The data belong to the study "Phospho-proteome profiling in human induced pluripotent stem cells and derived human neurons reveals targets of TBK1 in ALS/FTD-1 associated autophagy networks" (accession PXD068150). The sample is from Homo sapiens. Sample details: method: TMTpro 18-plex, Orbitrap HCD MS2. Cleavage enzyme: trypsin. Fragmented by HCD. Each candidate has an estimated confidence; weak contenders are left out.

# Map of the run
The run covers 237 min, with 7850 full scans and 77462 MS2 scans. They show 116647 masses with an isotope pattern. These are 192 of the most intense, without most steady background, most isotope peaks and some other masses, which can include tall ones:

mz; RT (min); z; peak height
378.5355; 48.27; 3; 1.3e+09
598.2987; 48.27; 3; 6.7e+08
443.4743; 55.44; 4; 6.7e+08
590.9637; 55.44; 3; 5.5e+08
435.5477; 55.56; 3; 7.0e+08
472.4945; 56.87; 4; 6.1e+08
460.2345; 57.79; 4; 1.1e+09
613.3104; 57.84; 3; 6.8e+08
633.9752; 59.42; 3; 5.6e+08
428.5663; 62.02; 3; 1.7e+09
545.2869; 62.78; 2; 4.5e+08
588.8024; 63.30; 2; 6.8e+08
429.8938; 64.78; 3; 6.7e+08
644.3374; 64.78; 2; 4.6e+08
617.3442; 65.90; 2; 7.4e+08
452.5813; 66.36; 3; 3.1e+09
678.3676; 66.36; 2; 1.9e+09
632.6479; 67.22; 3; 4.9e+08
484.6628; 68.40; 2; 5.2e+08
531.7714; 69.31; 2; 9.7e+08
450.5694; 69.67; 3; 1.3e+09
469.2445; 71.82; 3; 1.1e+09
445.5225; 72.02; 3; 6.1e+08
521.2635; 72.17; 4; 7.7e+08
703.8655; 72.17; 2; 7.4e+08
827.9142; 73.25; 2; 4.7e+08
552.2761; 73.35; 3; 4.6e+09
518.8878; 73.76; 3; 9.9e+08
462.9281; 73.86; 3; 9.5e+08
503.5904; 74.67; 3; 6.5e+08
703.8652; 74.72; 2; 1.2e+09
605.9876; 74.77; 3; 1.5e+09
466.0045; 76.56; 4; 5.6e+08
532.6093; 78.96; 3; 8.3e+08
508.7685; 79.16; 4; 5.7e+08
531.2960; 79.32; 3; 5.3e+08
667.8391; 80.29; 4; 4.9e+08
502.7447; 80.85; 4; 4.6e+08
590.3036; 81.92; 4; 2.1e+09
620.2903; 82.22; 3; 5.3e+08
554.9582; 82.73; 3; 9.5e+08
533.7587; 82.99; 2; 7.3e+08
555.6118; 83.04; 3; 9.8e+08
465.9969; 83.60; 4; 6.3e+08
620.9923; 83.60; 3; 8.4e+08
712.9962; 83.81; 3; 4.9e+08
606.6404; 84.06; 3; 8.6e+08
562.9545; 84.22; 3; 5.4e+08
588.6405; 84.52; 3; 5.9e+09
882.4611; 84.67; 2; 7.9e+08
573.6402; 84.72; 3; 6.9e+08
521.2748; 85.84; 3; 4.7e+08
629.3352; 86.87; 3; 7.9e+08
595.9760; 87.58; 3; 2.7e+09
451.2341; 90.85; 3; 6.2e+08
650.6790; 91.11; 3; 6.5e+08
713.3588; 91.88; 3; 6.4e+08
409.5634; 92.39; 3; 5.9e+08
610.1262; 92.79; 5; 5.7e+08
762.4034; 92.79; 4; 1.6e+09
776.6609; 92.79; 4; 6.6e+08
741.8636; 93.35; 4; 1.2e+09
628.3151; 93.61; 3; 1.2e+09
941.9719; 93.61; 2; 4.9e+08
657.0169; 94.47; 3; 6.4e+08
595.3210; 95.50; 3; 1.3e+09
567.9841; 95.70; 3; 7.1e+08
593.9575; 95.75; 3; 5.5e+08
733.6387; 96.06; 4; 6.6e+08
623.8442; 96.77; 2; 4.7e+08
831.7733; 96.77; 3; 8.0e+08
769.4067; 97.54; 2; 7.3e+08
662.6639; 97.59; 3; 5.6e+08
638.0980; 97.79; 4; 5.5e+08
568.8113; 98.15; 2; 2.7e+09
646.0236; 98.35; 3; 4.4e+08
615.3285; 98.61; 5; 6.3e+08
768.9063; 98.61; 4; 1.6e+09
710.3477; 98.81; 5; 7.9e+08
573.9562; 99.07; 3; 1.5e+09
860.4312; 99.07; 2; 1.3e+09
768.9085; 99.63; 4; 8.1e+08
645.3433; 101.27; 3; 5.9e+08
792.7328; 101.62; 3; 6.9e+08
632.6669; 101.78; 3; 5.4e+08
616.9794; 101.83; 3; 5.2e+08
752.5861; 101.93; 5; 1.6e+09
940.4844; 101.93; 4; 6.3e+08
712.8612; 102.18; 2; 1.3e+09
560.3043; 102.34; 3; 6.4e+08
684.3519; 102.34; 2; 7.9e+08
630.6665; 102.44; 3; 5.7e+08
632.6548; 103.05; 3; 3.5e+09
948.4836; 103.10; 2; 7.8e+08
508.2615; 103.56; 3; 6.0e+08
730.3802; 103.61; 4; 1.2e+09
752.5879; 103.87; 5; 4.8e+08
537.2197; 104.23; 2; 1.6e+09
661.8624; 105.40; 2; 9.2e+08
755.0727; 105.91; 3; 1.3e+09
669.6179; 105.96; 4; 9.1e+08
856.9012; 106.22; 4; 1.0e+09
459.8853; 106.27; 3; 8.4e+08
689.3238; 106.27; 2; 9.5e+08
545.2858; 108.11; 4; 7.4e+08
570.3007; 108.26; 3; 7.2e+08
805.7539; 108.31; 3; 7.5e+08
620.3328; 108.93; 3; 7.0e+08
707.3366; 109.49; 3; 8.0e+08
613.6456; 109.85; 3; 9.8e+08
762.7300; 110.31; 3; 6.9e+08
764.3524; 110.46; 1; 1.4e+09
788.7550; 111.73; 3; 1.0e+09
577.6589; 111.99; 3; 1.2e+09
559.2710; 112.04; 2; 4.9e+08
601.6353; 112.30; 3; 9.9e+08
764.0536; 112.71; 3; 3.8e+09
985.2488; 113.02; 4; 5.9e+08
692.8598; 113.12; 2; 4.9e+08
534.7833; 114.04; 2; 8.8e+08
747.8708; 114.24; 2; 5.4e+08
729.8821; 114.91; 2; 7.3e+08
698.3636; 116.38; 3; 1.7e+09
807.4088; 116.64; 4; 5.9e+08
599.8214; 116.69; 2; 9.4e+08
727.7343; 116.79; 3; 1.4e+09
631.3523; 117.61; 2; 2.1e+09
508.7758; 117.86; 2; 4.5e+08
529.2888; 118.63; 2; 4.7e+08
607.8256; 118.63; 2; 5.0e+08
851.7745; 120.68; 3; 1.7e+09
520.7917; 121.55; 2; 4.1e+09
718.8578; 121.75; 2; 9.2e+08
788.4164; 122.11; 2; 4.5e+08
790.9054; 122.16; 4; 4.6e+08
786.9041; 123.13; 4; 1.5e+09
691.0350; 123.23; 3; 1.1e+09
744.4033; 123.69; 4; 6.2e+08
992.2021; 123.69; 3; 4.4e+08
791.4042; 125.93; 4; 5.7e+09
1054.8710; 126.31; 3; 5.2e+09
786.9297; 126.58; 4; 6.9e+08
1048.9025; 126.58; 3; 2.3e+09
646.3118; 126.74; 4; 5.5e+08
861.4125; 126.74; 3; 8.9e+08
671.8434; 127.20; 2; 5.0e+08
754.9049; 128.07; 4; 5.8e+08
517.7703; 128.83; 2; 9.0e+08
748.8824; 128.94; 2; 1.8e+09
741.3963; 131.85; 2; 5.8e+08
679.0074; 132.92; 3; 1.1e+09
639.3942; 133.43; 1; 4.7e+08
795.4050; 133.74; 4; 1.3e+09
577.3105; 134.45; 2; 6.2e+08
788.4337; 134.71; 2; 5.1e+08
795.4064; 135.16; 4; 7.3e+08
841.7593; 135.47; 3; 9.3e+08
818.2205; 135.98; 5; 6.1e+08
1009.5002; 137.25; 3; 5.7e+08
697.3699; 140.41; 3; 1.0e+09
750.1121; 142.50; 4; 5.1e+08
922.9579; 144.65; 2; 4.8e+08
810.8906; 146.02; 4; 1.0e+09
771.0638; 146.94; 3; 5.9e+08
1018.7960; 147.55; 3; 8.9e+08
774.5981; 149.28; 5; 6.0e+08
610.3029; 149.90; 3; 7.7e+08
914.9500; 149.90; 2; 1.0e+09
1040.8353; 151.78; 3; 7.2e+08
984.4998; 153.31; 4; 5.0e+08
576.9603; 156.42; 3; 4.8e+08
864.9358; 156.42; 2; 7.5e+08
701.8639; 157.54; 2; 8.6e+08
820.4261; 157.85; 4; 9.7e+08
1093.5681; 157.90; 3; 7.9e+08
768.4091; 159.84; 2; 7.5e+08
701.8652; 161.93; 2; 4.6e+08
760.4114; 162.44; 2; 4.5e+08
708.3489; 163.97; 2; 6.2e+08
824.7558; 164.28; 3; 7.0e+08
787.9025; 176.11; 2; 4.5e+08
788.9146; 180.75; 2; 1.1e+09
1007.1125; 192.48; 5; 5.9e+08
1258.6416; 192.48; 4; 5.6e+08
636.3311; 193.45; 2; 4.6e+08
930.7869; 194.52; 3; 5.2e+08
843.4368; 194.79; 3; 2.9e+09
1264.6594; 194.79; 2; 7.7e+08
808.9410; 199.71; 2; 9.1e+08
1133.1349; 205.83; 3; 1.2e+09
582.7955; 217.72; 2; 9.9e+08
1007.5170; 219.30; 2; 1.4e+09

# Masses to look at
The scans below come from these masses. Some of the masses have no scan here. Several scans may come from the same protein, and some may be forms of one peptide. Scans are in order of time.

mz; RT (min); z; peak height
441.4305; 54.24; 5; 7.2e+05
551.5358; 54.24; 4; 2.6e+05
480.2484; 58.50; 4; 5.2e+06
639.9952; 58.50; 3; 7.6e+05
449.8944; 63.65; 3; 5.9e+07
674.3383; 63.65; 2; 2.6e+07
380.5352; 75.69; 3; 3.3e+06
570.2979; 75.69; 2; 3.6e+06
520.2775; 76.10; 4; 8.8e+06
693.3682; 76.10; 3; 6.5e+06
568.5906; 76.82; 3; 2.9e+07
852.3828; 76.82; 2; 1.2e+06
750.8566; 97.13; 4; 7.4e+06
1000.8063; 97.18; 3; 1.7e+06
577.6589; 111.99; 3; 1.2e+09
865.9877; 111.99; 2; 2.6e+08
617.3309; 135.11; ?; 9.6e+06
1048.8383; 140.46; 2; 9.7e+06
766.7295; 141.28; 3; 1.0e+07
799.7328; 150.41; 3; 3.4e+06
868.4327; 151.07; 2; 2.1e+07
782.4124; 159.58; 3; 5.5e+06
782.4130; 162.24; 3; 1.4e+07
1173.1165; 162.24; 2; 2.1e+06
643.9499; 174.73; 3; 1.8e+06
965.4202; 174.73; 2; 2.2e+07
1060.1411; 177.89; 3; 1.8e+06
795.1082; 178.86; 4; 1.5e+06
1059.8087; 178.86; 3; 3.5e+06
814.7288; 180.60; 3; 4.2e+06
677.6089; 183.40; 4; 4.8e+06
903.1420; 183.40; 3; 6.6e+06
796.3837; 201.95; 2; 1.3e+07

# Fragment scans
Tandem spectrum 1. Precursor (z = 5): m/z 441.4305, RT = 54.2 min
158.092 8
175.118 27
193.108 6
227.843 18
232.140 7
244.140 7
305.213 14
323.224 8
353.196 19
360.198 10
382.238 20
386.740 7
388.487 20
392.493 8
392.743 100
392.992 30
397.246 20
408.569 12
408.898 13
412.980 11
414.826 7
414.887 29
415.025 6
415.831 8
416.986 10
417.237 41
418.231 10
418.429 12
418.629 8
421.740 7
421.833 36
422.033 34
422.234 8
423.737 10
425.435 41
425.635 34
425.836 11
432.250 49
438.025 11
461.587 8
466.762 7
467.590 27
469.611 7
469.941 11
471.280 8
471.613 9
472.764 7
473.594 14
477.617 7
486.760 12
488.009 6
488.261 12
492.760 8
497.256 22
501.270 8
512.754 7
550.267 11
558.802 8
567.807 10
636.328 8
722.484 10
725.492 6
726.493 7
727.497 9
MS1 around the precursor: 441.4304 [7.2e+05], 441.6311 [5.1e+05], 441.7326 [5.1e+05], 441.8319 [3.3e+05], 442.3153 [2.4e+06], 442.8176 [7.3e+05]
Fragment assignments:
y7²⁺	432.250
p-H3PO4⁵⁺	421.833
p-H3PO4⁵⁺ isotope	422.033
y1	175.118
y4	497.256
b3²⁺	353.196
intact tag	305.213
b5-NH3²⁺	486.760
p-NH3⁵⁺	438.025
y3	360.198
y7-NH3²⁺	423.737
y10-H3PO4²⁺	558.802
y5-NH3	636.328
y1-NH3	158.092
p-H3PO4⁵⁺ 2nd isotope	422.234
y8-H3PO4²⁺	466.762
y2	232.140
Sequence: [+304.2071]-ERDQRPSS[+79.9663]PIRHQGR 0.95
From: Zinc finger CCCH domain-containing protein 13 (ZC3H13, Q5T200)

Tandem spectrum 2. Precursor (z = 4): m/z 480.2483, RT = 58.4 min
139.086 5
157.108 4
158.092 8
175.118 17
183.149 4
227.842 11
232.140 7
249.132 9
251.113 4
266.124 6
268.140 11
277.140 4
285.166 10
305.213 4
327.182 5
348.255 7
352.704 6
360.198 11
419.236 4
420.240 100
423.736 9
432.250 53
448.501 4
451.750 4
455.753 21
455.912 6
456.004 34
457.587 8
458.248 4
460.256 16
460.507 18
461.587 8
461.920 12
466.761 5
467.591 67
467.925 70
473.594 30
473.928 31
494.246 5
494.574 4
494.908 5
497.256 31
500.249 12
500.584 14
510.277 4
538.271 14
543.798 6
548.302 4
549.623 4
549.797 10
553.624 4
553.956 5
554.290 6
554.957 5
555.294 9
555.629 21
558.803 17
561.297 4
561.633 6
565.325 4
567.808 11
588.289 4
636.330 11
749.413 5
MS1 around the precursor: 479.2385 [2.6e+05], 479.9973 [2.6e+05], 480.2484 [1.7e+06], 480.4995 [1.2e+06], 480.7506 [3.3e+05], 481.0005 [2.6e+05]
Compared with scan 1, the neutral mass is about 285.15 Da lighter. The peaks in common include scan 1's y1, y2, y3, y4 and y7²⁺.
Fragment assignments:
b1	420.240
y7²⁺	432.250
p-H3PO4⁴⁺ isotope	456.004
y4	497.256
p-H3PO4⁴⁺	455.753
y1	175.118
y10-H3PO4²⁺	558.803
y12³⁺ isotope	500.584
y12³⁺	500.249
y3	360.198
y5-NH3	636.330
y7-NH3²⁺	423.736
y4²⁺	249.132
y1-NH3	158.092
y2	232.140
b3²⁺	352.704
y5²⁺	327.182
y6-NH3	749.413
y8-H3PO4²⁺	466.761
intact tag	305.213
y9-H3PO4²⁺	510.277
b2	548.302
y1-H2O	157.108
Sequence: [+304.2071]-DQRPSS[+79.9663]PIRHQGR 0.95
From: Zinc finger CCCH domain-containing protein 13 (ZC3H13, Q5T200)

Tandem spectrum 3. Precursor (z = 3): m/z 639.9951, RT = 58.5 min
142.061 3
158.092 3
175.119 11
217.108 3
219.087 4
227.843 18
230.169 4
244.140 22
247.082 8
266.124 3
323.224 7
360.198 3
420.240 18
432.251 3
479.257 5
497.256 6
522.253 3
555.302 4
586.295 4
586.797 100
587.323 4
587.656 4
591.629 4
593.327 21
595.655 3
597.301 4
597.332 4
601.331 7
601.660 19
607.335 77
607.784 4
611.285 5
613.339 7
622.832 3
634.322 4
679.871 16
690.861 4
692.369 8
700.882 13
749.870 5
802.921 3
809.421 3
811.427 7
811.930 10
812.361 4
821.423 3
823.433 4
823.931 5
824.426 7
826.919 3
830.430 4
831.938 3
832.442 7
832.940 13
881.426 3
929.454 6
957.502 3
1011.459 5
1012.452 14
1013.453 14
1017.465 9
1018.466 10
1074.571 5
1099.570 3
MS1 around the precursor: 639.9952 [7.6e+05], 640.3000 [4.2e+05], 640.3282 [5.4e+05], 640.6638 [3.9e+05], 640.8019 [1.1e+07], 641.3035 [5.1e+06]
Same neutral mass as scan 2, in a different charge state and at about the same time. The peaks in common include scan 2's b1, y1, y3, y4 and y7²⁺.
Fragment assignments:
p-H3PO4³⁺	607.335
b1	420.240
y12-H3PO4²⁺	700.882
y1	175.119
y4	497.256
y12²⁺	749.870
b6-H3PO4²⁺	479.257
p-NH3³⁺	634.322
y7²⁺	432.251
y1-NH3	158.092
b6-H3PO4	957.502
y3	360.198
Sequence: [+304.2071]-DQRPSS[+79.9663]PIRHQGR 0.85; or [+304.2071]-DQRPS[+79.9663]SPIRHQGR 0.15
The peaks do not settle the modification site.
From: Zinc finger CCCH domain-containing protein 13 (ZC3H13, Q5T200)

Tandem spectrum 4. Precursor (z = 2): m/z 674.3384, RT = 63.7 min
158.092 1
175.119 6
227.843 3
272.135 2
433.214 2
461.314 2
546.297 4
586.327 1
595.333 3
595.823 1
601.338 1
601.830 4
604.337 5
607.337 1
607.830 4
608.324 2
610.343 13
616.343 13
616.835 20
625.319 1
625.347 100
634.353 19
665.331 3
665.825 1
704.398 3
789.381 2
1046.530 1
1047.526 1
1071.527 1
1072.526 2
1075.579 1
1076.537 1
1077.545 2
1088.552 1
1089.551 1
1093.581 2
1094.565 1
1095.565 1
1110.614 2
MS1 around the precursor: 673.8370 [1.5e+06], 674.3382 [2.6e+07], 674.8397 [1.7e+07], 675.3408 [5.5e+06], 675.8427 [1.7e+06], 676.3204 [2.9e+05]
Fragment assignments:
p-H3PO4²⁺	625.347
y1	175.119
y5	546.297
b4-H3PO4	704.398
p-H2O²⁺	665.331
y8-H3PO4	789.381
y4	433.214
y2-NH3	272.135
b1	461.314
p-NH3²⁺	665.825
b8-H3PO4	1075.579
y1-NH3	158.092
Sequence: [+304.2071]-RS[+79.9663]SSLGSNR 0.40; or [+304.2071]-RSSS[+79.9663]LGSNR 0.35; or [+304.2071]-RSS[+79.9663]SLGSNR 0.20
The peaks do not settle the modification site.
From: Zinc finger CCCH domain-containing protein 13 (ZC3H13, Q5T200)

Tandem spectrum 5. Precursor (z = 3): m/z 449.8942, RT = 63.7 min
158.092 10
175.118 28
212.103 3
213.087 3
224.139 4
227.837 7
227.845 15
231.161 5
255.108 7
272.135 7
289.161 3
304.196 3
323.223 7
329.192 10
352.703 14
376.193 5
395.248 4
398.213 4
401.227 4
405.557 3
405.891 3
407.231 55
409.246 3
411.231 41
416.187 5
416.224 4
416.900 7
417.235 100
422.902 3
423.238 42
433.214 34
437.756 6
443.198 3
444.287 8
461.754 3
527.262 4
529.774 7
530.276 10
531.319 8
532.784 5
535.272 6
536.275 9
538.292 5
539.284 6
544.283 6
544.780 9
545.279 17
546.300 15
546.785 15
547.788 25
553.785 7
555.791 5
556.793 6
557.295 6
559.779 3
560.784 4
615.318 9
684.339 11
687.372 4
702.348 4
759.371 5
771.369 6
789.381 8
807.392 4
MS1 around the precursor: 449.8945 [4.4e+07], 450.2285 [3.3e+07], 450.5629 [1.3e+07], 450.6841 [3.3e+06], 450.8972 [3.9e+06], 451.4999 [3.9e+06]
Fragment assignments:
p-H3PO4³⁺	417.235
y4	433.214
y1	175.118
y5	546.300
b4-H3PO4²⁺	352.703
y1-NH3	158.092
y6-H3PO4	615.318
y8-H3PO4	789.381
b2-NH3	531.319
y2-NH3	272.135
b6-H3PO4²⁺	437.756
b1²⁺	231.161
y4-NH3	416.187
b8-H3PO4²⁺	538.292
y3	376.193
y7-H3PO4	702.348
y2	289.161
b5-H3PO4²⁺	409.246
Sequence: [+304.2071]-RSSS[+79.9663]LGSNR 0.90; or [+304.2071]-RSS[+79.9663]SLGSNR 0.10
The peaks do not settle the modification site.
From: Zinc finger CCCH domain-containing protein 13 (ZC3H13, Q5T200)

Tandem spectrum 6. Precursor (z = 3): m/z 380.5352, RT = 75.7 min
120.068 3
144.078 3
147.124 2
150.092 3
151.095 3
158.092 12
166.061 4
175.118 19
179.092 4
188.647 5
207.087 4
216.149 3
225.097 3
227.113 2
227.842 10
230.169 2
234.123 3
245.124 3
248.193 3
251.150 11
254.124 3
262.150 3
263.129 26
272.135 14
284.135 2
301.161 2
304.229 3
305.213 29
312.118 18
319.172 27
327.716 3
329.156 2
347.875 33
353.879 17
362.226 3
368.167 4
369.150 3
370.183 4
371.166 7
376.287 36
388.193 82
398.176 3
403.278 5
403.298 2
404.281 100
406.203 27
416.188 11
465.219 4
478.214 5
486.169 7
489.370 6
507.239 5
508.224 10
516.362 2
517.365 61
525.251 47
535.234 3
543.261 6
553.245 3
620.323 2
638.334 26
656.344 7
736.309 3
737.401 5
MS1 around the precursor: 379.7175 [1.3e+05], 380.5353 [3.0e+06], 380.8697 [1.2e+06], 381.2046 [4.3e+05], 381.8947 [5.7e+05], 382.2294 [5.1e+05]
Fragment assignments:
b1	404.281
y4-H3PO4	388.193
b2	517.365
y5-H3PO4	525.251
a1	376.287
p-H3PO4³⁺	347.875
intact tag	305.213
y3	319.172
y5-H3PO4²⁺	263.129
y6-H3PO4	638.334
y1	175.118
y5²⁺	312.118
y1-NH3	158.092
internal LH	251.150
y4	486.169
a2	489.370
b3²⁺	327.716
y2-NH3	245.124
y2	262.150
y6	736.309
b4-H3PO4²⁺	362.226
y3-H2O	301.161
Sequence: [+304.2071]-VLHS[+79.9663]GSR 0.99
From: Zinc finger CCCH domain-containing protein 13 (ZC3H13, Q5T200)

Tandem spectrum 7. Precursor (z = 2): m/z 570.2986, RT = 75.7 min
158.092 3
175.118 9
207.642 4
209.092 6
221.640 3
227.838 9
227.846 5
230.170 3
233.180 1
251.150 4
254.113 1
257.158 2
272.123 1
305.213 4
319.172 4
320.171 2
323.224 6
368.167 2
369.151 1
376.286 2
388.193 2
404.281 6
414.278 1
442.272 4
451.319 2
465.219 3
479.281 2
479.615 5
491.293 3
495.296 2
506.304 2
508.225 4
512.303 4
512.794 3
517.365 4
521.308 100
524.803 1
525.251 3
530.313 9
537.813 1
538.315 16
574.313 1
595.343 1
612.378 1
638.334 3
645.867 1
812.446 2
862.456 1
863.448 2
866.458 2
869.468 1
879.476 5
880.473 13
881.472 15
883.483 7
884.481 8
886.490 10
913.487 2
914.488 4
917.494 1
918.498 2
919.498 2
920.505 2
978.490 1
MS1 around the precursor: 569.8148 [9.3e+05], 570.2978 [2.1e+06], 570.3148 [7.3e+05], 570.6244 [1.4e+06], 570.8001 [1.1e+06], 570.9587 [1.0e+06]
The same neutral mass as scan 6, in a different charge state and at about the same time. Recurring here: scan 6's b1, b2, y1 and y3.
Fragment assignments:
p-H3PO4²⁺	521.308
y1	175.118
b1	404.281
intact tag	305.213
y3	319.172
b2	517.365
y6-H3PO4	638.334
y5-H3PO4	525.251
y1-NH3	158.092
y4-H3PO4	388.193
a1	376.286
Sequence: [+304.2071]-VLHS[+79.9663]GSR 0.90
From: Zinc finger CCCH domain-containing protein 13 (ZC3H13, Q5T200)

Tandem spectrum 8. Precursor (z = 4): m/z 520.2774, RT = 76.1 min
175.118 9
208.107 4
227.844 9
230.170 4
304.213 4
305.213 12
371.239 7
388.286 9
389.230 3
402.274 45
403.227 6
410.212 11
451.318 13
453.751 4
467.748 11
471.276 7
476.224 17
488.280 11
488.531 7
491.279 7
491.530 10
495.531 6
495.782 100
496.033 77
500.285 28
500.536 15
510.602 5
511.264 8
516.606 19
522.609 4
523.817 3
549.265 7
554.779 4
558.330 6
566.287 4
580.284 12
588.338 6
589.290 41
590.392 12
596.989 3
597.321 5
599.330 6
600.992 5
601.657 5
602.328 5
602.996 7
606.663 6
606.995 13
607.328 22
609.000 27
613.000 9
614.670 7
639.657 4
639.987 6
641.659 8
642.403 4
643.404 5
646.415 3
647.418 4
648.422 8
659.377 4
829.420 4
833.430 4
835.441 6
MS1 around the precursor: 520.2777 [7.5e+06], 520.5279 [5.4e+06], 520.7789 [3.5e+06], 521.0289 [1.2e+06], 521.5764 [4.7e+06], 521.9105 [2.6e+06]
Fragment assignments:
p-H3PO4⁴⁺	495.782
p-H3PO4⁴⁺ isotope	496.033
y4²⁺	402.274
b8-H3PO4²⁺	589.290
y1	451.318
intact tag	305.213
y2-NH3	590.392
b5²⁺	467.748
b6²⁺	511.264
b2-NH3	558.330
b4²⁺	403.227
y8-H3PO4²⁺	588.338
y2²⁺	304.213
b7²⁺	554.779
b3-NH3	659.377
y7-H3PO4²⁺	523.817
Sequence: [+304.2071]-RNTEESSS[+79.9663]PVRK[+304.2071] 0.95
From: Zinc finger CCCH domain-containing protein 13 (ZC3H13, Q5T200)

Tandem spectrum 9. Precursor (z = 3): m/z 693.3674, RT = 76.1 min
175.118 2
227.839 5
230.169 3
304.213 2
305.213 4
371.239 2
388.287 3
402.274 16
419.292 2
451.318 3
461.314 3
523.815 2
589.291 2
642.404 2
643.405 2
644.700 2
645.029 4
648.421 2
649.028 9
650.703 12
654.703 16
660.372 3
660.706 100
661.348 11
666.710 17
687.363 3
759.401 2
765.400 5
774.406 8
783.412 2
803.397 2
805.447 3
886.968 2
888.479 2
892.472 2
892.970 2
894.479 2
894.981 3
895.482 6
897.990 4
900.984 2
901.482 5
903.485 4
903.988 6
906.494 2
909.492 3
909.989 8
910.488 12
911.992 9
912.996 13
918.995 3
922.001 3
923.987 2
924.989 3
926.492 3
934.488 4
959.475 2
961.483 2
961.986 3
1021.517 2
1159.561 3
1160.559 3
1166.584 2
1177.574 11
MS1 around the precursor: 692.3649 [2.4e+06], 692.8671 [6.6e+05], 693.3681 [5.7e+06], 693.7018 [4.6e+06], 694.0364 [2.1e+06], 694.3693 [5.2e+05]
The same neutral mass as scan 8, in a different charge state and at about the same time. Shared peaks include scan 8's y1, y2²⁺ and y4²⁺.
Fragment assignments:
p-H3PO4³⁺	660.706
y4²⁺	402.274
b8-H3PO4	1177.574
b11-H3PO4²⁺	765.400
intact tag	305.213
b5	934.488
y1	451.318
p-H2O³⁺	687.363
b4	805.447
b1	461.314
a5	906.494
b8-H3PO4²⁺	589.291
y2²⁺	304.213
y7-H3PO4²⁺	523.815
b6	1021.517
Sequence: [+304.2071]-RNTEESSS[+79.9663]PVRK[+304.2071] 0.85; or [+304.2071]-RNTEESS[+79.9663]SPVRK[+304.2071] 0.15
The peaks do not settle the modification site.
From: Zinc finger CCCH domain-containing protein 13 (ZC3H13, Q5T200)

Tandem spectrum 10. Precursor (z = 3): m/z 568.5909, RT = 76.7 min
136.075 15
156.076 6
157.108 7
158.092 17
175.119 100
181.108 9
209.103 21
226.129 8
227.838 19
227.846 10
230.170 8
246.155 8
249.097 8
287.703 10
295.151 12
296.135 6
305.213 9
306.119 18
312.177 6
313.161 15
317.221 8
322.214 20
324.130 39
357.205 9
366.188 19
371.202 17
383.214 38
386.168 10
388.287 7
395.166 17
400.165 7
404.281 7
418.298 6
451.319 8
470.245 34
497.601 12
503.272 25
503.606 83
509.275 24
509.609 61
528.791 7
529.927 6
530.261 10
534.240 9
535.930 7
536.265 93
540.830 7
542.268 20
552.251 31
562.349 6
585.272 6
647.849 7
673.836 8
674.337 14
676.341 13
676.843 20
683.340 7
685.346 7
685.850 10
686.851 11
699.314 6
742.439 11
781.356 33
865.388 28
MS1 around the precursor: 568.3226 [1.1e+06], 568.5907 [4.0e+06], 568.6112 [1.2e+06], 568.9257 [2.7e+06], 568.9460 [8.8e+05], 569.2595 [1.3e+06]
Fragment assignments:
y1	175.119
y3	383.214
y4	470.245
y8-H3PO4	865.388
b3-H3PO4²⁺	322.214
y3-NH3	366.188
b3²⁺	371.202
y1-NH3	158.092
y2-NH3	295.151
b2²⁺	287.703
intact tag	305.213
y1-H2O	157.108
p-H3PO4³⁺	535.930
y6	699.314
y2	312.177
b1	418.298
internal SAH	296.135
y5	585.272
Sequence: [+304.2071]-LRS[+79.9663]PS[+79.9663]NDSAHR 0.99
From: Zinc finger CCCH domain-containing protein 13 (ZC3H13, Q5T200)

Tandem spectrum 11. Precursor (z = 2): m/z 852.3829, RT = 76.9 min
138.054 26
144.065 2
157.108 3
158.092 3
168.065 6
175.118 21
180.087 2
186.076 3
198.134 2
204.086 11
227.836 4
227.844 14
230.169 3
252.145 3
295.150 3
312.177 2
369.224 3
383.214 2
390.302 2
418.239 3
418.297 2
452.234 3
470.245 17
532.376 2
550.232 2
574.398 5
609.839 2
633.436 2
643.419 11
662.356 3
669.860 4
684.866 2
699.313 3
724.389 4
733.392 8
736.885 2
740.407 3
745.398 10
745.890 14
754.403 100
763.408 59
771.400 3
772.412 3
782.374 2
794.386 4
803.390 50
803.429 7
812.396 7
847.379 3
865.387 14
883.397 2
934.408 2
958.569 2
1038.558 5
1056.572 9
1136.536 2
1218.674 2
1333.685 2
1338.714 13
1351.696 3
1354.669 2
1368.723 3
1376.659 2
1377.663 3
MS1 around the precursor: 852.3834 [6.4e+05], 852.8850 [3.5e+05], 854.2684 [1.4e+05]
Same neutral mass as scan 10, at another charge and at about the same time. The peaks in common include that scan's b1, y1, y2, y3, y4 and y6.
Fragment assignments:
p-H3PO4²⁺	803.390
y1	175.118
y4	470.245
y8-H3PO4	865.387
b3-H3PO4	643.419
b2	574.398
y6	699.313
y1-H2O	157.108
y1-NH3	158.092
y4-H2O	452.234
y2-NH3	295.150
b1	418.297
a1	390.302
y2	312.177
b7-H3PO4	1136.536
y3	383.214
Sequence: [+304.2071]-LRS[+79.9663]PS[+79.9663]NDSAHR 0.95
From: Zinc finger CCCH domain-containing protein 13 (ZC3H13, Q5T200)

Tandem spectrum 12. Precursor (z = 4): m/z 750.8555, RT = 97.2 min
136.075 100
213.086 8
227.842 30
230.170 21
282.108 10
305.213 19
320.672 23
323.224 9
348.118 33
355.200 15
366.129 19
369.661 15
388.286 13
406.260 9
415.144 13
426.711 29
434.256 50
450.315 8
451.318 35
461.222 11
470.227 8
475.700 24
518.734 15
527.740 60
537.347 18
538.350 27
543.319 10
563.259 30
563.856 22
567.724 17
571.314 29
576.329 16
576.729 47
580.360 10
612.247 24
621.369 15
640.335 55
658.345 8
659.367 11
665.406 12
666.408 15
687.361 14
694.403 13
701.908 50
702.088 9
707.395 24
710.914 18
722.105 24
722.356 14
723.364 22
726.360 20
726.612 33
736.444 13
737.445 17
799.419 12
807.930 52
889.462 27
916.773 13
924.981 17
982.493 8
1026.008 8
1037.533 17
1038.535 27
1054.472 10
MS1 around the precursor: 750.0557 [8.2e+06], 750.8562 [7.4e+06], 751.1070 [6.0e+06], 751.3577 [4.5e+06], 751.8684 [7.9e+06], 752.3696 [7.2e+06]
Fragment assignments:
imm Y	136.075
b7-H3PO4²⁺	527.740
b3-H3PO4	640.335
y9²⁺	807.930
b1	434.256
b7²⁺	576.729
y1	451.318
p-H3PO4⁴⁺ isotope	726.612
b8-H3PO4²⁺	563.259
b5-H3PO4²⁺	426.711
b2	571.314
y10²⁺	889.462
y7²⁺	707.395
b5²⁺	475.700
b8²⁺	612.247
b3-H3PO4²⁺	320.672
y4²⁺	563.856
p-H3PO4⁴⁺	726.360
intact tag	305.213
y11²⁺	924.981
b7-H2O²⁺	567.724
y5²⁺	621.369
b3²⁺	369.661
internal PDSD	415.144
y3	694.403
y9-NH3²⁺	799.419
b7-H3PO4	1054.472
y2	580.360
a2	543.319
a1	406.260
b6-H3PO4²⁺	470.227
y13²⁺	1026.008
internal PD	213.086
y12²⁺	982.493
Sequence: [+304.2071]-EHS[+79.9663]PDSDAYNSGDDK[+304.2071]NEK[+304.2071] 0.99
From: Zinc finger CCCH domain-containing protein 13 (ZC3H13, Q5T200)

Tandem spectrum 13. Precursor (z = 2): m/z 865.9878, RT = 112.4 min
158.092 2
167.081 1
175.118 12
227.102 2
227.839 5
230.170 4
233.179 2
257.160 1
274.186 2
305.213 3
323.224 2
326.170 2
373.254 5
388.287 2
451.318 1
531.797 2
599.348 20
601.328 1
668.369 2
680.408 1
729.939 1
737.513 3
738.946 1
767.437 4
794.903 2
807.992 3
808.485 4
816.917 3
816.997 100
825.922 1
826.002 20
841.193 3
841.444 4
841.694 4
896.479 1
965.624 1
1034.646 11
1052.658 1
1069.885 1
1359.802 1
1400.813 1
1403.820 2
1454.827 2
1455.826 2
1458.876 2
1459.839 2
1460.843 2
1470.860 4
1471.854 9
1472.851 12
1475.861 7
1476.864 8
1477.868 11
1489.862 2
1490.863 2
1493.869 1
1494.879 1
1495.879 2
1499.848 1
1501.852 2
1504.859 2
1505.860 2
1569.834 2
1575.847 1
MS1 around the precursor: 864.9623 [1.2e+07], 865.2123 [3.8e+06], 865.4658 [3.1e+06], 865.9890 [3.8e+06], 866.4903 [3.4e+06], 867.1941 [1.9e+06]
Fragment assignments:
p-H3PO4²⁺	816.997
y5	599.348
y1	175.118
b4-H3PO4	1034.646
y3	373.254
y7-H3PO4	767.437
b1	737.513
intact tag	305.213
y2	274.186
y1-NH3	158.092
internal PE	227.102
b8-H3PO4	1458.876
y6-H3PO4	668.369
internal PEV	326.170
y8-H3PO4	896.479
b3	965.624
b7-H3PO4²⁺	680.408
b8-H3PO4²⁺	729.939
y2-NH3	257.160
b7-H3PO4	1359.802
Sequence: [+304.2071]-K[+304.2071]EVS[+79.9663]PEVVR 0.99
From: Zinc finger CCCH domain-containing protein 13 (ZC3H13, Q5T200)

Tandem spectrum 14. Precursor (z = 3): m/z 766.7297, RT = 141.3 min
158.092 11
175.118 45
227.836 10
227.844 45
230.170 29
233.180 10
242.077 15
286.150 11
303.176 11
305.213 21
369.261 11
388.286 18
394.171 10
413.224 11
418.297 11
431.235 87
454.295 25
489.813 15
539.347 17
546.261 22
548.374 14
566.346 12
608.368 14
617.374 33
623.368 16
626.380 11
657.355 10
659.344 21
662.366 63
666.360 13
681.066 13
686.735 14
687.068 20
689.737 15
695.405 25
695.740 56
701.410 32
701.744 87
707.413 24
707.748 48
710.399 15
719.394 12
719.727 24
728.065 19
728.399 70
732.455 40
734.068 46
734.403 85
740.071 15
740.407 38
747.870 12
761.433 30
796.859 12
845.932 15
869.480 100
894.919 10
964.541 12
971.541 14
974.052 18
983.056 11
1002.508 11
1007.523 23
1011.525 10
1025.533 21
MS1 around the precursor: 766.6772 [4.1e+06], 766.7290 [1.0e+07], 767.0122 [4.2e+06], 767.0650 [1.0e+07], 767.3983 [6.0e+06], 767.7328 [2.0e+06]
Fragment assignments:
y7	869.480
y3	431.235
p-H3PO4³⁺ isotope	734.403
p-H3PO4³⁺	734.068
y1	175.118
b3-H3PO4²⁺	454.295
y4	546.261
intact tag	305.213
y9-H3PO4	1025.533
y5	659.344
b5-H3PO4²⁺	539.347
b4-H3PO4²⁺	489.813
b7-H3PO4²⁺	666.360
y1-NH3	158.092
y3-H2O	413.224
y2	303.176
y2-NH3	286.150
b1²⁺	369.261
Sequence: [+304.2071]-K[+304.2071]TS[+79.9663]AVSS[+79.9663]PLLDQQR 0.70; or [+304.2071]-K[+304.2071]TS[+79.9663]AVS[+79.9663]SPLLDQQR 0.10; or [+304.2071]-K[+304.2071]T[+79.9663]SAVSS[+79.9663]PLLDQQR 0.10
The peaks do not settle the modification site.
From: Zinc finger CCCH domain-containing protein 13 (ZC3H13, Q5T200)

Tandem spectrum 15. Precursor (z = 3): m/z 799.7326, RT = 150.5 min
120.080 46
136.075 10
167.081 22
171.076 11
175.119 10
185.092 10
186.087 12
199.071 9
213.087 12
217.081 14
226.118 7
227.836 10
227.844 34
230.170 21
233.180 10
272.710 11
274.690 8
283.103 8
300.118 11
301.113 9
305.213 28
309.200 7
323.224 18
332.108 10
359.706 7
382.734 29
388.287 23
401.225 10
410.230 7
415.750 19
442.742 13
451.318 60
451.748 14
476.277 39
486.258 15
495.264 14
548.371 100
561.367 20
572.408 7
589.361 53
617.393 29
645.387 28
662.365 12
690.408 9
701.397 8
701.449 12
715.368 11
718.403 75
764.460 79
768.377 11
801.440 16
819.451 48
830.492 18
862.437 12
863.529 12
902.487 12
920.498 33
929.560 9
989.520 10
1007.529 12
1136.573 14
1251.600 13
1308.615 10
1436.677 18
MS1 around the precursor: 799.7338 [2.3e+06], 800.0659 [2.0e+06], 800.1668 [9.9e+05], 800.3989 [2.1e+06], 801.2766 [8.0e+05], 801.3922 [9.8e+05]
Fragment assignments:
y2	548.371
y4-H3PO4	764.460
b4	718.403
y1	451.318
b3	589.361
b5	819.451
imm F	120.080
b2	476.277
b6	920.498
y3-H3PO4	617.393
y4-H3PO4²⁺	382.734
intact tag	305.213
a3	561.367
b11	1436.677
b5-H2O	801.440
b8	1136.573
internal SE	217.081
b9	1251.600
b6-H2O	902.487
y5-H3PO4	863.529
b7	1007.529
internal GQ	186.087
y4	862.437
y3	715.368
b10	1308.615
b7-H2O	989.520
internal SED	332.108
a4	690.408
internal DGQ	301.113
internal SE-H2O	199.071
y2²⁺	274.690
y3-H3PO4²⁺	309.200
Sequence: [+304.2071]-GNIETTSEDGQVFS[+79.9663]PK[+304.2071] 0.99
From: Zinc finger CCCH domain-containing protein 13 (ZC3H13, Q5T200)

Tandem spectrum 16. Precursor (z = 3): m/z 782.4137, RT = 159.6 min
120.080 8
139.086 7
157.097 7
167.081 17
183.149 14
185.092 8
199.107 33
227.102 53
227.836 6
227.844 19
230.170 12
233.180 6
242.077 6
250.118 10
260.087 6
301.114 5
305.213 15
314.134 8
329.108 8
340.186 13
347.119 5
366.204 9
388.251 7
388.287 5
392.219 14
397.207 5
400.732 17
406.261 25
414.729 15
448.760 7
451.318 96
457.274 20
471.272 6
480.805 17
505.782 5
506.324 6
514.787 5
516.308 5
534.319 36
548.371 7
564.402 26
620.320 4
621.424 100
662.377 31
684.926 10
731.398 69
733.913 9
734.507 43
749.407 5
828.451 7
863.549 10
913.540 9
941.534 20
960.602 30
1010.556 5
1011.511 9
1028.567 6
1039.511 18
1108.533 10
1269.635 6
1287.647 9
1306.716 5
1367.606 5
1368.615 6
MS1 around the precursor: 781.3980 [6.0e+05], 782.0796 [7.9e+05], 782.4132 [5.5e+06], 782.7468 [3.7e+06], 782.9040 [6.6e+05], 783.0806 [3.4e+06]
Fragment assignments:
y3	621.424
y1	451.318
b4-H3PO4	731.398
internal PE	227.102
y4	734.507
b2	534.319
internal PE-CO	199.107
b3	662.377
y6	960.602
y2	564.402
b1	406.261
b6-H3PO4	941.534
b6	1039.511
internal SP-H2O	167.081
y6²⁺	480.805
intact tag	305.213
internal PEL	340.186
y5	863.549
b7-H2O	1108.533
a6	1011.511
internal SPE	314.134
internal SP	185.092
internal SP-CO	157.097
b5-H3PO4	828.451
a2	506.324
b10-NH3 isotope	1368.615
b7-H3PO4	1028.567
internal PELG	397.207
b10-NH3	1367.606
b2-H2O	516.308
Sequence: [+304.2071]-TQQS[+79.9663]PISNGSPELGIK[+304.2071] with an M+1 precursor 0.90
From: ETS-related transcription factor Elf-2 (ELF2, Q15723)

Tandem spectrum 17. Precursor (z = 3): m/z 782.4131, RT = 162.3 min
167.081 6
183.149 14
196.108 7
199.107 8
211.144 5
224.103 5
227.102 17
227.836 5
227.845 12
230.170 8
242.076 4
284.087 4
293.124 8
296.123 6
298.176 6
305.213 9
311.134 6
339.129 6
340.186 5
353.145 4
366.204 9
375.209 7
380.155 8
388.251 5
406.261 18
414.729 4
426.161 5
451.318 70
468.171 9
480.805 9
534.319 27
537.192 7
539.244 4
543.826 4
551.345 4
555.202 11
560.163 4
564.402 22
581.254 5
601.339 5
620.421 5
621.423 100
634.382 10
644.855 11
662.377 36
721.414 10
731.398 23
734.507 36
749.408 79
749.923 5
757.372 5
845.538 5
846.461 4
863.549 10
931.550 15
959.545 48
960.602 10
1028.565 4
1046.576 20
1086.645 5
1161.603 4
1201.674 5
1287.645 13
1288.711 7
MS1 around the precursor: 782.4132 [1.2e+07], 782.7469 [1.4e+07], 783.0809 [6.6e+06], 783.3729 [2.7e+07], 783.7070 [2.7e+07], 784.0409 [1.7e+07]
Fragment assignments:
y3	621.423
b4	749.408
y1	451.318
b6	959.545
b3	662.377
y4	734.507
b2	534.319
b4-H2O	731.398
y2	564.402
b7	1046.576
b1	406.261
internal PE	227.102
a6	931.550
internal PI-CO	183.149
b10-H3PO4	1287.645
y10-H3PO4²⁺	644.855
a4	721.414
y5	863.549
y6	960.602
a3	634.382
y6²⁺	480.805
intact tag	305.213
internal PE-CO	199.107
y10-H3PO4	1288.711
internal SPI	298.176
y9-H3PO4	1201.674
y9-H3PO4²⁺	601.339
internal PI	211.144
internal PEL	340.186
y12-H3PO4²⁺	749.923
y8-H3PO4	1086.645
y5-H2O	845.538
b8	1161.603
y8-H3PO4²⁺	543.826
b7-H2O	1028.565
b5	846.461
Sequence: [+304.2071]-TQQSPISN[+0.9840]GS[+79.9663]PELGIK[+304.2071] 0.90
From: ETS-related transcription factor Elf-2 (ELF2, Q15723)

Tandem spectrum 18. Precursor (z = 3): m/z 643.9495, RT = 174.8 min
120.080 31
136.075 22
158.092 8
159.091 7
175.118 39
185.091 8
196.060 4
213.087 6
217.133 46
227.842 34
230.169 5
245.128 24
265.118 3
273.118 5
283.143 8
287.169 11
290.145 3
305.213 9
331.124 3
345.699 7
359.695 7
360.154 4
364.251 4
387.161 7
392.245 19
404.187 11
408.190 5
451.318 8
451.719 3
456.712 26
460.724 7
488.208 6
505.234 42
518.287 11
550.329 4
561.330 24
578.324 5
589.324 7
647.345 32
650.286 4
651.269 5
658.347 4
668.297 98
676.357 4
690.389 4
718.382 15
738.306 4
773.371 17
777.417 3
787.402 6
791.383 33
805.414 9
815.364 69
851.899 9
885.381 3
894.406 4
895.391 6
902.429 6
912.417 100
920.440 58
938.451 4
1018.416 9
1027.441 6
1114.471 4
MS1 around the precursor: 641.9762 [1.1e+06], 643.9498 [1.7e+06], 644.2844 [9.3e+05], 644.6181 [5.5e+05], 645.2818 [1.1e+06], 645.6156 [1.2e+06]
Fragment assignments:
y7	912.417
y5	668.297
y6	815.364
b6-H3PO4	920.440
internal PF-CO	217.133
y4	505.234
y1	175.118
b3-H3PO4	647.345
imm F	120.080
y7²⁺	456.712
internal PF	245.128
imm Y	136.075
b1	392.245
b4-H3PO4	718.382
y3	404.187
b5-H3PO4	805.414
b6	1018.416
intact tag	305.213
y1-NH3	158.092
internal DP-CO	185.091
y3-NH3	387.161
imm W	159.091
y4-NH3	488.208
y7-NH3	895.391
y8	1027.441
internal DP	213.087
y5-NH3	651.269
b2	578.324
y2-NH3	273.118
y6²⁺	408.190
y7-H2O	894.406
internal DPF	360.154
internal PFYTND	738.306
y9	1114.471
a2	550.329
y5-H2O	650.286
a1	364.251
internal TND	331.124
internal YT	265.118
y2	290.145
b5-H2O	885.381
Sequence: [+304.2071]-SWS[+79.9663]ASDPFYTNDR 0.99
From: Phospholipid-transporting ATPase IF (ATP11B, Q9Y2G3)

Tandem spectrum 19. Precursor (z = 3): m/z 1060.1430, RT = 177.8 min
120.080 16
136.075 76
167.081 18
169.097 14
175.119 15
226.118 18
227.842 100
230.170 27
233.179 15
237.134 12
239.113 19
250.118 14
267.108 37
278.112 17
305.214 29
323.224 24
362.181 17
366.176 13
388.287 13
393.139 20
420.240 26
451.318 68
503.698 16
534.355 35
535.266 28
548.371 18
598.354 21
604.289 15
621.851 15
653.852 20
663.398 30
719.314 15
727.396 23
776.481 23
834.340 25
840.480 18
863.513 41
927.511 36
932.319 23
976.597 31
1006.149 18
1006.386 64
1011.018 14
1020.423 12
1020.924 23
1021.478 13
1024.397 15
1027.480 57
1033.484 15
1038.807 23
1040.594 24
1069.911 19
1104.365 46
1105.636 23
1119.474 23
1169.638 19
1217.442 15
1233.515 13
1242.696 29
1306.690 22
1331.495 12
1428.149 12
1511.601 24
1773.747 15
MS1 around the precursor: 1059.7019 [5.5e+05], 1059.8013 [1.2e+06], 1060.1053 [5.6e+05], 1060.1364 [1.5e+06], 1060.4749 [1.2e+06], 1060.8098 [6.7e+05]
Fragment assignments:
imm Y	136.075
y1	451.318
b7-H3PO4	1006.386
b7	1104.365
y5-CH4SO	863.513
internal HE	267.108
y5	927.511
y2-CH4SO	534.355
y6-CH4SO	976.597
y3-CH4SO	663.398
intact tag	305.214
y8-CH4SO	1242.696
b2	535.266
b1	420.240
b5-H3PO4	834.340
y6	1040.594
b11-H3PO4	1511.601
b15-H3PO4²⁺ isotope	1020.924
b8-H3PO4	1119.474
y7-CH4SO	1105.636
b5	932.319
y3	727.396
y4-CH4SO	776.481
y8	1306.690
y2	598.354
internal NYD	393.139
y8²⁺	653.852
internal HE-CO	239.113
y7	1169.638
y4	840.480
internal NY	278.112
b8	1217.442
b13-H3PO4	1773.747
y8-CH4SO²⁺	621.851
b4-H3PO4	719.314
b3-H3PO4	604.289
internal NY-CO	250.118
b9-H3PO4	1233.515
internal VHE	366.176
b15-H3PO4²⁺	1020.423
internal VH	237.134
b9	1331.495
Sequence: [+304.2071]-DDS[+79.9663]DN[+0.9840]GDINYDYVHELSLEM[+15.9949]K[+304.2071] with an M+1 precursor 0.90
From: Zinc finger CCCH domain-containing protein 13 (ZC3H13, Q5T200)

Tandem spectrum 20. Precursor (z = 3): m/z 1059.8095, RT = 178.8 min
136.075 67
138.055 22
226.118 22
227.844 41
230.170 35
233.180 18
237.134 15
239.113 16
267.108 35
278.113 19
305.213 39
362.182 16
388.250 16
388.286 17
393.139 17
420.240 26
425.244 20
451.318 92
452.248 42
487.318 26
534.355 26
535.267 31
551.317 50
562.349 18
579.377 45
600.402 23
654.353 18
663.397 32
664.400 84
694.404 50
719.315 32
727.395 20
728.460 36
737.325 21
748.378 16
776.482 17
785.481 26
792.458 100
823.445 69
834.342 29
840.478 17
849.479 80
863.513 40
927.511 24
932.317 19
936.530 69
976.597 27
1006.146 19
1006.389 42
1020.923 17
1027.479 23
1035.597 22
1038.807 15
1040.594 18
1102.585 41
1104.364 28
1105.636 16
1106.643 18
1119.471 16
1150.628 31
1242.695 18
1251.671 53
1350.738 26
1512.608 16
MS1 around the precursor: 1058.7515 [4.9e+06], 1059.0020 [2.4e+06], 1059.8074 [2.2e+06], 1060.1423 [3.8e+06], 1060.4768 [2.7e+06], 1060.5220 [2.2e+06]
Fragment assignments:
y1	451.318
y4-NH3	823.445
imm Y	136.075
b7-H2O	1006.389
y5-CH4SO	863.513
intact tag	305.213
y3-CH4SO	663.397
b4-H2O	719.315
b2	535.267
b5-H2O	834.342
y6-CH4SO	976.597
y2-CH4SO	534.355
b1	420.240
y5	927.511
b4	737.325
y3	727.395
y8-CH4SO	1242.695
y6	1040.594
y7-CH4SO isotope	1106.643
y4-CH4SO	776.482
y4	840.478
y7-CH4SO	1105.636
b8-H2O	1119.471
Sequence: [+304.2071]-DDSDN[+0.9840]GDINY[+79.9663]DYVHELSLEM[+15.9949]K[+304.2071] 0.30; or [+304.2071]-DDSDNGDINYDY[+79.9663]VHELSLEM[+15.9949]K[+304.2071] with an M+1 precursor 0.25; or [+304.2071]-DDSDNGDIN[+0.9840]Y[+79.9663]DYVHELSLEM[+15.9949]K[+304.2071] 0.25; or [+304.2071]-DDSDNGDINY[+79.9663]DYVHELSLEM[+15.9949]K[+304.2071] with an M+1 precursor 0.10
From: Zinc finger CCCH domain-containing protein 13 (ZC3H13, Q5T200)

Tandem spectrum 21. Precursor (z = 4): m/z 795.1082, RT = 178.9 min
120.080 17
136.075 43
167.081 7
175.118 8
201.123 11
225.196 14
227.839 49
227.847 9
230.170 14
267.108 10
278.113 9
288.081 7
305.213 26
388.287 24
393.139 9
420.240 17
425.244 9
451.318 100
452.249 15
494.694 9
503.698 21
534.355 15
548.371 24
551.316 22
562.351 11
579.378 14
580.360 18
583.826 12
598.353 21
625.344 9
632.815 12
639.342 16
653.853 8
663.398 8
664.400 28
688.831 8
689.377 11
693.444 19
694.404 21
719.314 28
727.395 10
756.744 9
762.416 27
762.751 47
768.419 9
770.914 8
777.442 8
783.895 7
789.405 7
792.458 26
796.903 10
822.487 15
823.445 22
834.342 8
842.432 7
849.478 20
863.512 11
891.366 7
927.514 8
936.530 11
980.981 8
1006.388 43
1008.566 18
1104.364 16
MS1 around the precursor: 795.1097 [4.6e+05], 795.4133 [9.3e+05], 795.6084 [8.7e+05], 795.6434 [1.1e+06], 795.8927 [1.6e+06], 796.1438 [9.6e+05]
Fragment assignments:
y1	451.318
b7-H3PO4	1006.388
imm Y	136.075
b4-H3PO4	719.314
intact tag	305.213
y4-NH3	823.445
y2	598.353
b1	420.240
b7	1104.364
y2-CH4SO	534.355
y5-CH4SO	863.512
y3	727.395
internal NYD	393.139
y3-CH4SO	663.398
y8²⁺	653.853
b5-H3PO4	834.342
y5	927.514
y13²⁺	980.981
b6-H3PO4	891.366
internal DN[+0.9840]G	288.081
y11²⁺	842.432
Sequence: [+304.2071]-DDS[+79.9663]DN[+0.9840]GDINYDYVHELSLEM[+15.9949]K[+304.2071] 0.90
From: Zinc finger CCCH domain-containing protein 13 (ZC3H13, Q5T200)

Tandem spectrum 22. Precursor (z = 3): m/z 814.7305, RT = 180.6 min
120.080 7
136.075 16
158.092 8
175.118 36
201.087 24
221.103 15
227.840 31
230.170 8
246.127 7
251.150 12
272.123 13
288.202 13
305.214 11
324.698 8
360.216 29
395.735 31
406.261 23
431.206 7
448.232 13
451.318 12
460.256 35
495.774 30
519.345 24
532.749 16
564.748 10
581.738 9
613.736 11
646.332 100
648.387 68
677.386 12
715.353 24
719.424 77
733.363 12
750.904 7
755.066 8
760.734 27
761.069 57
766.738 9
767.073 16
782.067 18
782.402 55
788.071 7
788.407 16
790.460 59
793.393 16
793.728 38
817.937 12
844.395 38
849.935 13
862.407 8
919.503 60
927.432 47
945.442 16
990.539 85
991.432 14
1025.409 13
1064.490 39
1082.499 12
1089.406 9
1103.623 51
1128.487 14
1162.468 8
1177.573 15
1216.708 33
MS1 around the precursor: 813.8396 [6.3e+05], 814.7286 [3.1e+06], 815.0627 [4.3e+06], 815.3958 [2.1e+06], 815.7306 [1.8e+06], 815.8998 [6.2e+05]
Fragment assignments:
y5	646.332
b7	990.539
b4	719.424
b3	648.387
b6	919.503
b5	790.460
b8	1103.623
y7-H3PO4	844.395
p-CH4SO³⁺ isotope	793.728
y1	175.118
b9	1216.708
internal EA	201.087
b2	519.345
y6-H3PO4	715.353
b1	406.261
p-H3PO4³⁺	782.067
p-CH4SO³⁺	793.393
y8-H3PO4	991.432
y9-H3PO4	1128.487
b13-H3PO4²⁺	849.935
y3	448.232
y2	288.202
internal EAA	272.123
y8-CH4SO	1025.409
internal LH	251.150
b10²⁺	677.386
y9²⁺	613.736
intact tag	305.214
y9-H3PO4²⁺	564.748
y9-CH4SO²⁺	581.738
y8	1089.406
y9-CH4SO	1162.468
y1-NH3	158.092
y3-NH3	431.206
b11²⁺	750.904
Sequence: [+304.2071]-TIEAAEALLHM[+15.9949]ES[+79.9663]PTC[+57.0215]LR 0.99
From: ETS-related transcription factor Elf-2 (ELF2, Q15723)

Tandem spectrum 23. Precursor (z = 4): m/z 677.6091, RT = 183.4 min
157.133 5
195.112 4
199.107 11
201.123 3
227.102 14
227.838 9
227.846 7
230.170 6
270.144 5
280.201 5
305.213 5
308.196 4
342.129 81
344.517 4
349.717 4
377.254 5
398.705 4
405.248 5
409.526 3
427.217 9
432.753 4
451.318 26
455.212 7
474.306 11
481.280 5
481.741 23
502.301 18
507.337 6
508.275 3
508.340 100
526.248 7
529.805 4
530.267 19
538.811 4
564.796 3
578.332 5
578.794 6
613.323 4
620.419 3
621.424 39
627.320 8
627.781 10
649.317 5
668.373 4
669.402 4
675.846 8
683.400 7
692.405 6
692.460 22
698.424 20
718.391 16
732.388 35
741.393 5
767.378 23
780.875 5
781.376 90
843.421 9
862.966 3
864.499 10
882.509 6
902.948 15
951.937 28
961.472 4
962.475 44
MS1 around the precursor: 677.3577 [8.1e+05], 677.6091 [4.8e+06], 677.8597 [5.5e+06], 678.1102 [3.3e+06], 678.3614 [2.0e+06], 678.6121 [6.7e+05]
Fragment assignments:
y2	508.340
b11²⁺	781.376
internal PED	342.129
b6-H3PO4	962.475
y3	621.424
b11-H3PO4²⁺	732.388
b14²⁺	951.937
y1	451.318
b6-H3PO4²⁺	481.741
y4	692.460
b4-H3PO4	698.424
b7-H3PO4²⁺	530.267
internal PPPPI	502.301
b14-H3PO4²⁺	902.948
internal PE	227.102
internal PE-CO	199.107
b8²⁺	627.781
b9-H3PO4²⁺	627.320
b10-H3PO4²⁺	675.846
internal IPED	455.212
internal PEDIA	526.248
b8-H3PO4²⁺	578.794
internal PPIPED	649.317
internal PPPI	405.248
intact tag	305.213
internal PP	195.112
b4-H3PO4²⁺	349.717
b3²⁺	308.196
b4²⁺	398.705
Sequence: [+304.2071]-GPRT[+79.9663]PS[+79.9663]PPPPIPEDIALGK[+304.2071] 0.99
From: Zinc finger CCCH domain-containing protein 13 (ZC3H13, Q5T200)

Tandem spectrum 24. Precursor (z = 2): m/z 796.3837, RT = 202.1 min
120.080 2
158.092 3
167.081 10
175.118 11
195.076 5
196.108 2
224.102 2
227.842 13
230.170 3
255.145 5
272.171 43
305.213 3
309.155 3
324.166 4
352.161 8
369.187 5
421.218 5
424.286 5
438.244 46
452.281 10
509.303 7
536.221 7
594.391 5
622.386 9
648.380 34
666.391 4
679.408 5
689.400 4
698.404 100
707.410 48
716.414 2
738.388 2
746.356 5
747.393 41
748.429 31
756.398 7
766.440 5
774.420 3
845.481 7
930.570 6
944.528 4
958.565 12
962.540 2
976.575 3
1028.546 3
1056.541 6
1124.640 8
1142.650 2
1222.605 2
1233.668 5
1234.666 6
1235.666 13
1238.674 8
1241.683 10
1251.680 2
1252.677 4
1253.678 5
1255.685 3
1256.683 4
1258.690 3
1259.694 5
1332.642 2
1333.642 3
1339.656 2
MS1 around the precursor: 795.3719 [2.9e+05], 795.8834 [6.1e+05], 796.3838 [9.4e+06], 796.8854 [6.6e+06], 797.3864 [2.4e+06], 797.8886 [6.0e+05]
Fragment assignments:
y4-H3PO4	438.244
y2	272.171
p-H3PO4²⁺	747.393
y6-H3PO4	648.380
b5-H3PO4	748.429
b7-H3PO4	958.565
y1	175.118
b1	452.281
b3	622.386
b6-H3PO4	845.481
b2	509.303
y4	536.221
b7	1056.541
y2-NH3	255.145
y6	746.356
b4	679.408
a1	424.286
a3	594.391
intact tag	305.213
a7	1028.546
y1-NH3	158.092
b9-H3PO4	1222.605
imm F	120.080
Sequence: [+304.2071]-FGLGS[+79.9663]PLPS[+79.9663]PR 0.99
From: Nuclear factor of activated T-cells, cytoplasmic 4 (NFATC4, Q14934)

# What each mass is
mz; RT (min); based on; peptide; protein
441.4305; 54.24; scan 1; [+304.2071]-ERDQRPSS[+79.9663]PIRHQGR; ZC3H13
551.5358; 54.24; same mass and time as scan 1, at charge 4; [+304.2071]-ERDQRPSS[+79.9663]PIRHQGR; ZC3H13
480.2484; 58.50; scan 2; [+304.2071]-DQRPSS[+79.9663]PIRHQGR; ZC3H13
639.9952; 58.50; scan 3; [+304.2071]-DQRPSS[+79.9663]PIRHQGR (site uncertain); ZC3H13
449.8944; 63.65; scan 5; [+304.2071]-RSSS[+79.9663]LGSNR (site uncertain); ZC3H13
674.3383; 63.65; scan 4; [+304.2071]-RS[+79.9663]SSLGSNR (site uncertain); ZC3H13
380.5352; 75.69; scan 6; [+304.2071]-VLHS[+79.9663]GSR; ZC3H13
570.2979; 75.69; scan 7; [+304.2071]-VLHS[+79.9663]GSR; ZC3H13
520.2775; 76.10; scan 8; [+304.2071]-RNTEESSS[+79.9663]PVRK[+304.2071]; ZC3H13
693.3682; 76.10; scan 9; [+304.2071]-RNTEESSS[+79.9663]PVRK[+304.2071] (site uncertain); ZC3H13
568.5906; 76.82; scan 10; [+304.2071]-LRS[+79.9663]PS[+79.9663]NDSAHR; ZC3H13
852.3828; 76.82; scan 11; [+304.2071]-LRS[+79.9663]PS[+79.9663]NDSAHR; ZC3H13
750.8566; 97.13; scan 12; [+304.2071]-EHS[+79.9663]PDSDAYNSGDDK[+304.2071]NEK[+304.2071]; ZC3H13
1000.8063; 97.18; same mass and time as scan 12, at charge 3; [+304.2071]-EHS[+79.9663]PDSDAYNSGDDK[+304.2071]NEK[+304.2071]; ZC3H13
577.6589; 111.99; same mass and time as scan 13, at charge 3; [+304.2071]-K[+304.2071]EVS[+79.9663]PEVVR; ZC3H13
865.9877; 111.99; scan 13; [+304.2071]-K[+304.2071]EVS[+79.9663]PEVVR; ZC3H13
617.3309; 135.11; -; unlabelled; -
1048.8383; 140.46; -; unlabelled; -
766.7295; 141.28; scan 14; [+304.2071]-K[+304.2071]TS[+79.9663]AVSS[+79.9663]PLLDQQR (site uncertain); ZC3H13
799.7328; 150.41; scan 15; [+304.2071]-GNIETTSEDGQVFS[+79.9663]PK[+304.2071]; ZC3H13
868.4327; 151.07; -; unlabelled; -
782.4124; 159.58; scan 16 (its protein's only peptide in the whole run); [+304.2071]-TQQS[+79.9663]PISNGSPELGIK[+304.2071] with an M+1 precursor; ELF2 (rests on one peptide)
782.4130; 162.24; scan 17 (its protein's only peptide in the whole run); [+304.2071]-TQQSPISN[+0.9840]GS[+79.9663]PELGIK[+304.2071]; ELF2 (rests on one peptide)
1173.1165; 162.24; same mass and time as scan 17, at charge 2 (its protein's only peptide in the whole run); [+304.2071]-TQQSPISN[+0.9840]GS[+79.9663]PELGIK[+304.2071]; ELF2 (rests on one peptide)
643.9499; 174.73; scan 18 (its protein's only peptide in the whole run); [+304.2071]-SWS[+79.9663]ASDPFYTNDR; ATP11B (rests on one peptide)
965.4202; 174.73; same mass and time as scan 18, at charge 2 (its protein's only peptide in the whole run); [+304.2071]-SWS[+79.9663]ASDPFYTNDR; ATP11B (rests on one peptide)
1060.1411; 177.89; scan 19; [+304.2071]-DDS[+79.9663]DN[+0.9840]GDINYDYVHELSLEM[+15.9949]K[+304.2071] with an M+1 precursor; ZC3H13
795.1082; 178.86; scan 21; [+304.2071]-DDS[+79.9663]DN[+0.9840]GDINYDYVHELSLEM[+15.9949]K[+304.2071]; ZC3H13
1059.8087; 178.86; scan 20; [+304.2071]-DDSDN[+0.9840]GDINY[+79.9663]DYVHELSLEM[+15.9949]K[+304.2071] (modification uncertain); ZC3H13
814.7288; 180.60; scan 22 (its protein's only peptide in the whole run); [+304.2071]-TIEAAEALLHM[+15.9949]ES[+79.9663]PTC[+57.0215]LR; ELF2 (rests on one peptide)
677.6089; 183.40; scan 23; [+304.2071]-GPRT[+79.9663]PS[+79.9663]PPPPIPEDIALGK[+304.2071]; ZC3H13
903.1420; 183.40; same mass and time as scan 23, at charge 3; [+304.2071]-GPRT[+79.9663]PS[+79.9663]PPPPIPEDIALGK[+304.2071]; ZC3H13
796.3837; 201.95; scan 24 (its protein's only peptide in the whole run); [+304.2071]-FGLGS[+79.9663]PLPS[+79.9663]PR; NFATC4 (rests on one peptide)

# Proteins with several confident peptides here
- Scans 1, 2, 3, 4, 5, 6, 7, 8, 9, 10, 11, 12, 13, 14, 15, 19, 20, 21 and 23: 12 peptides of Zinc finger CCCH domain-containing protein 13 (ZC3H13, Q5T200). These scans cover residues 103-114, 149-169, 195-203, 236-249, 260-278, 636-650, 843-860, 980-995, 1188-1196, 1206-1216 and 1227-1233 of its 1668 residues.
- Scans 16, 17 and 22: 2 peptides of ETS-related transcription factor Elf-2 (ELF2, Q15723). These scans cover residues 95-112 and 182-197 of its 593 residues.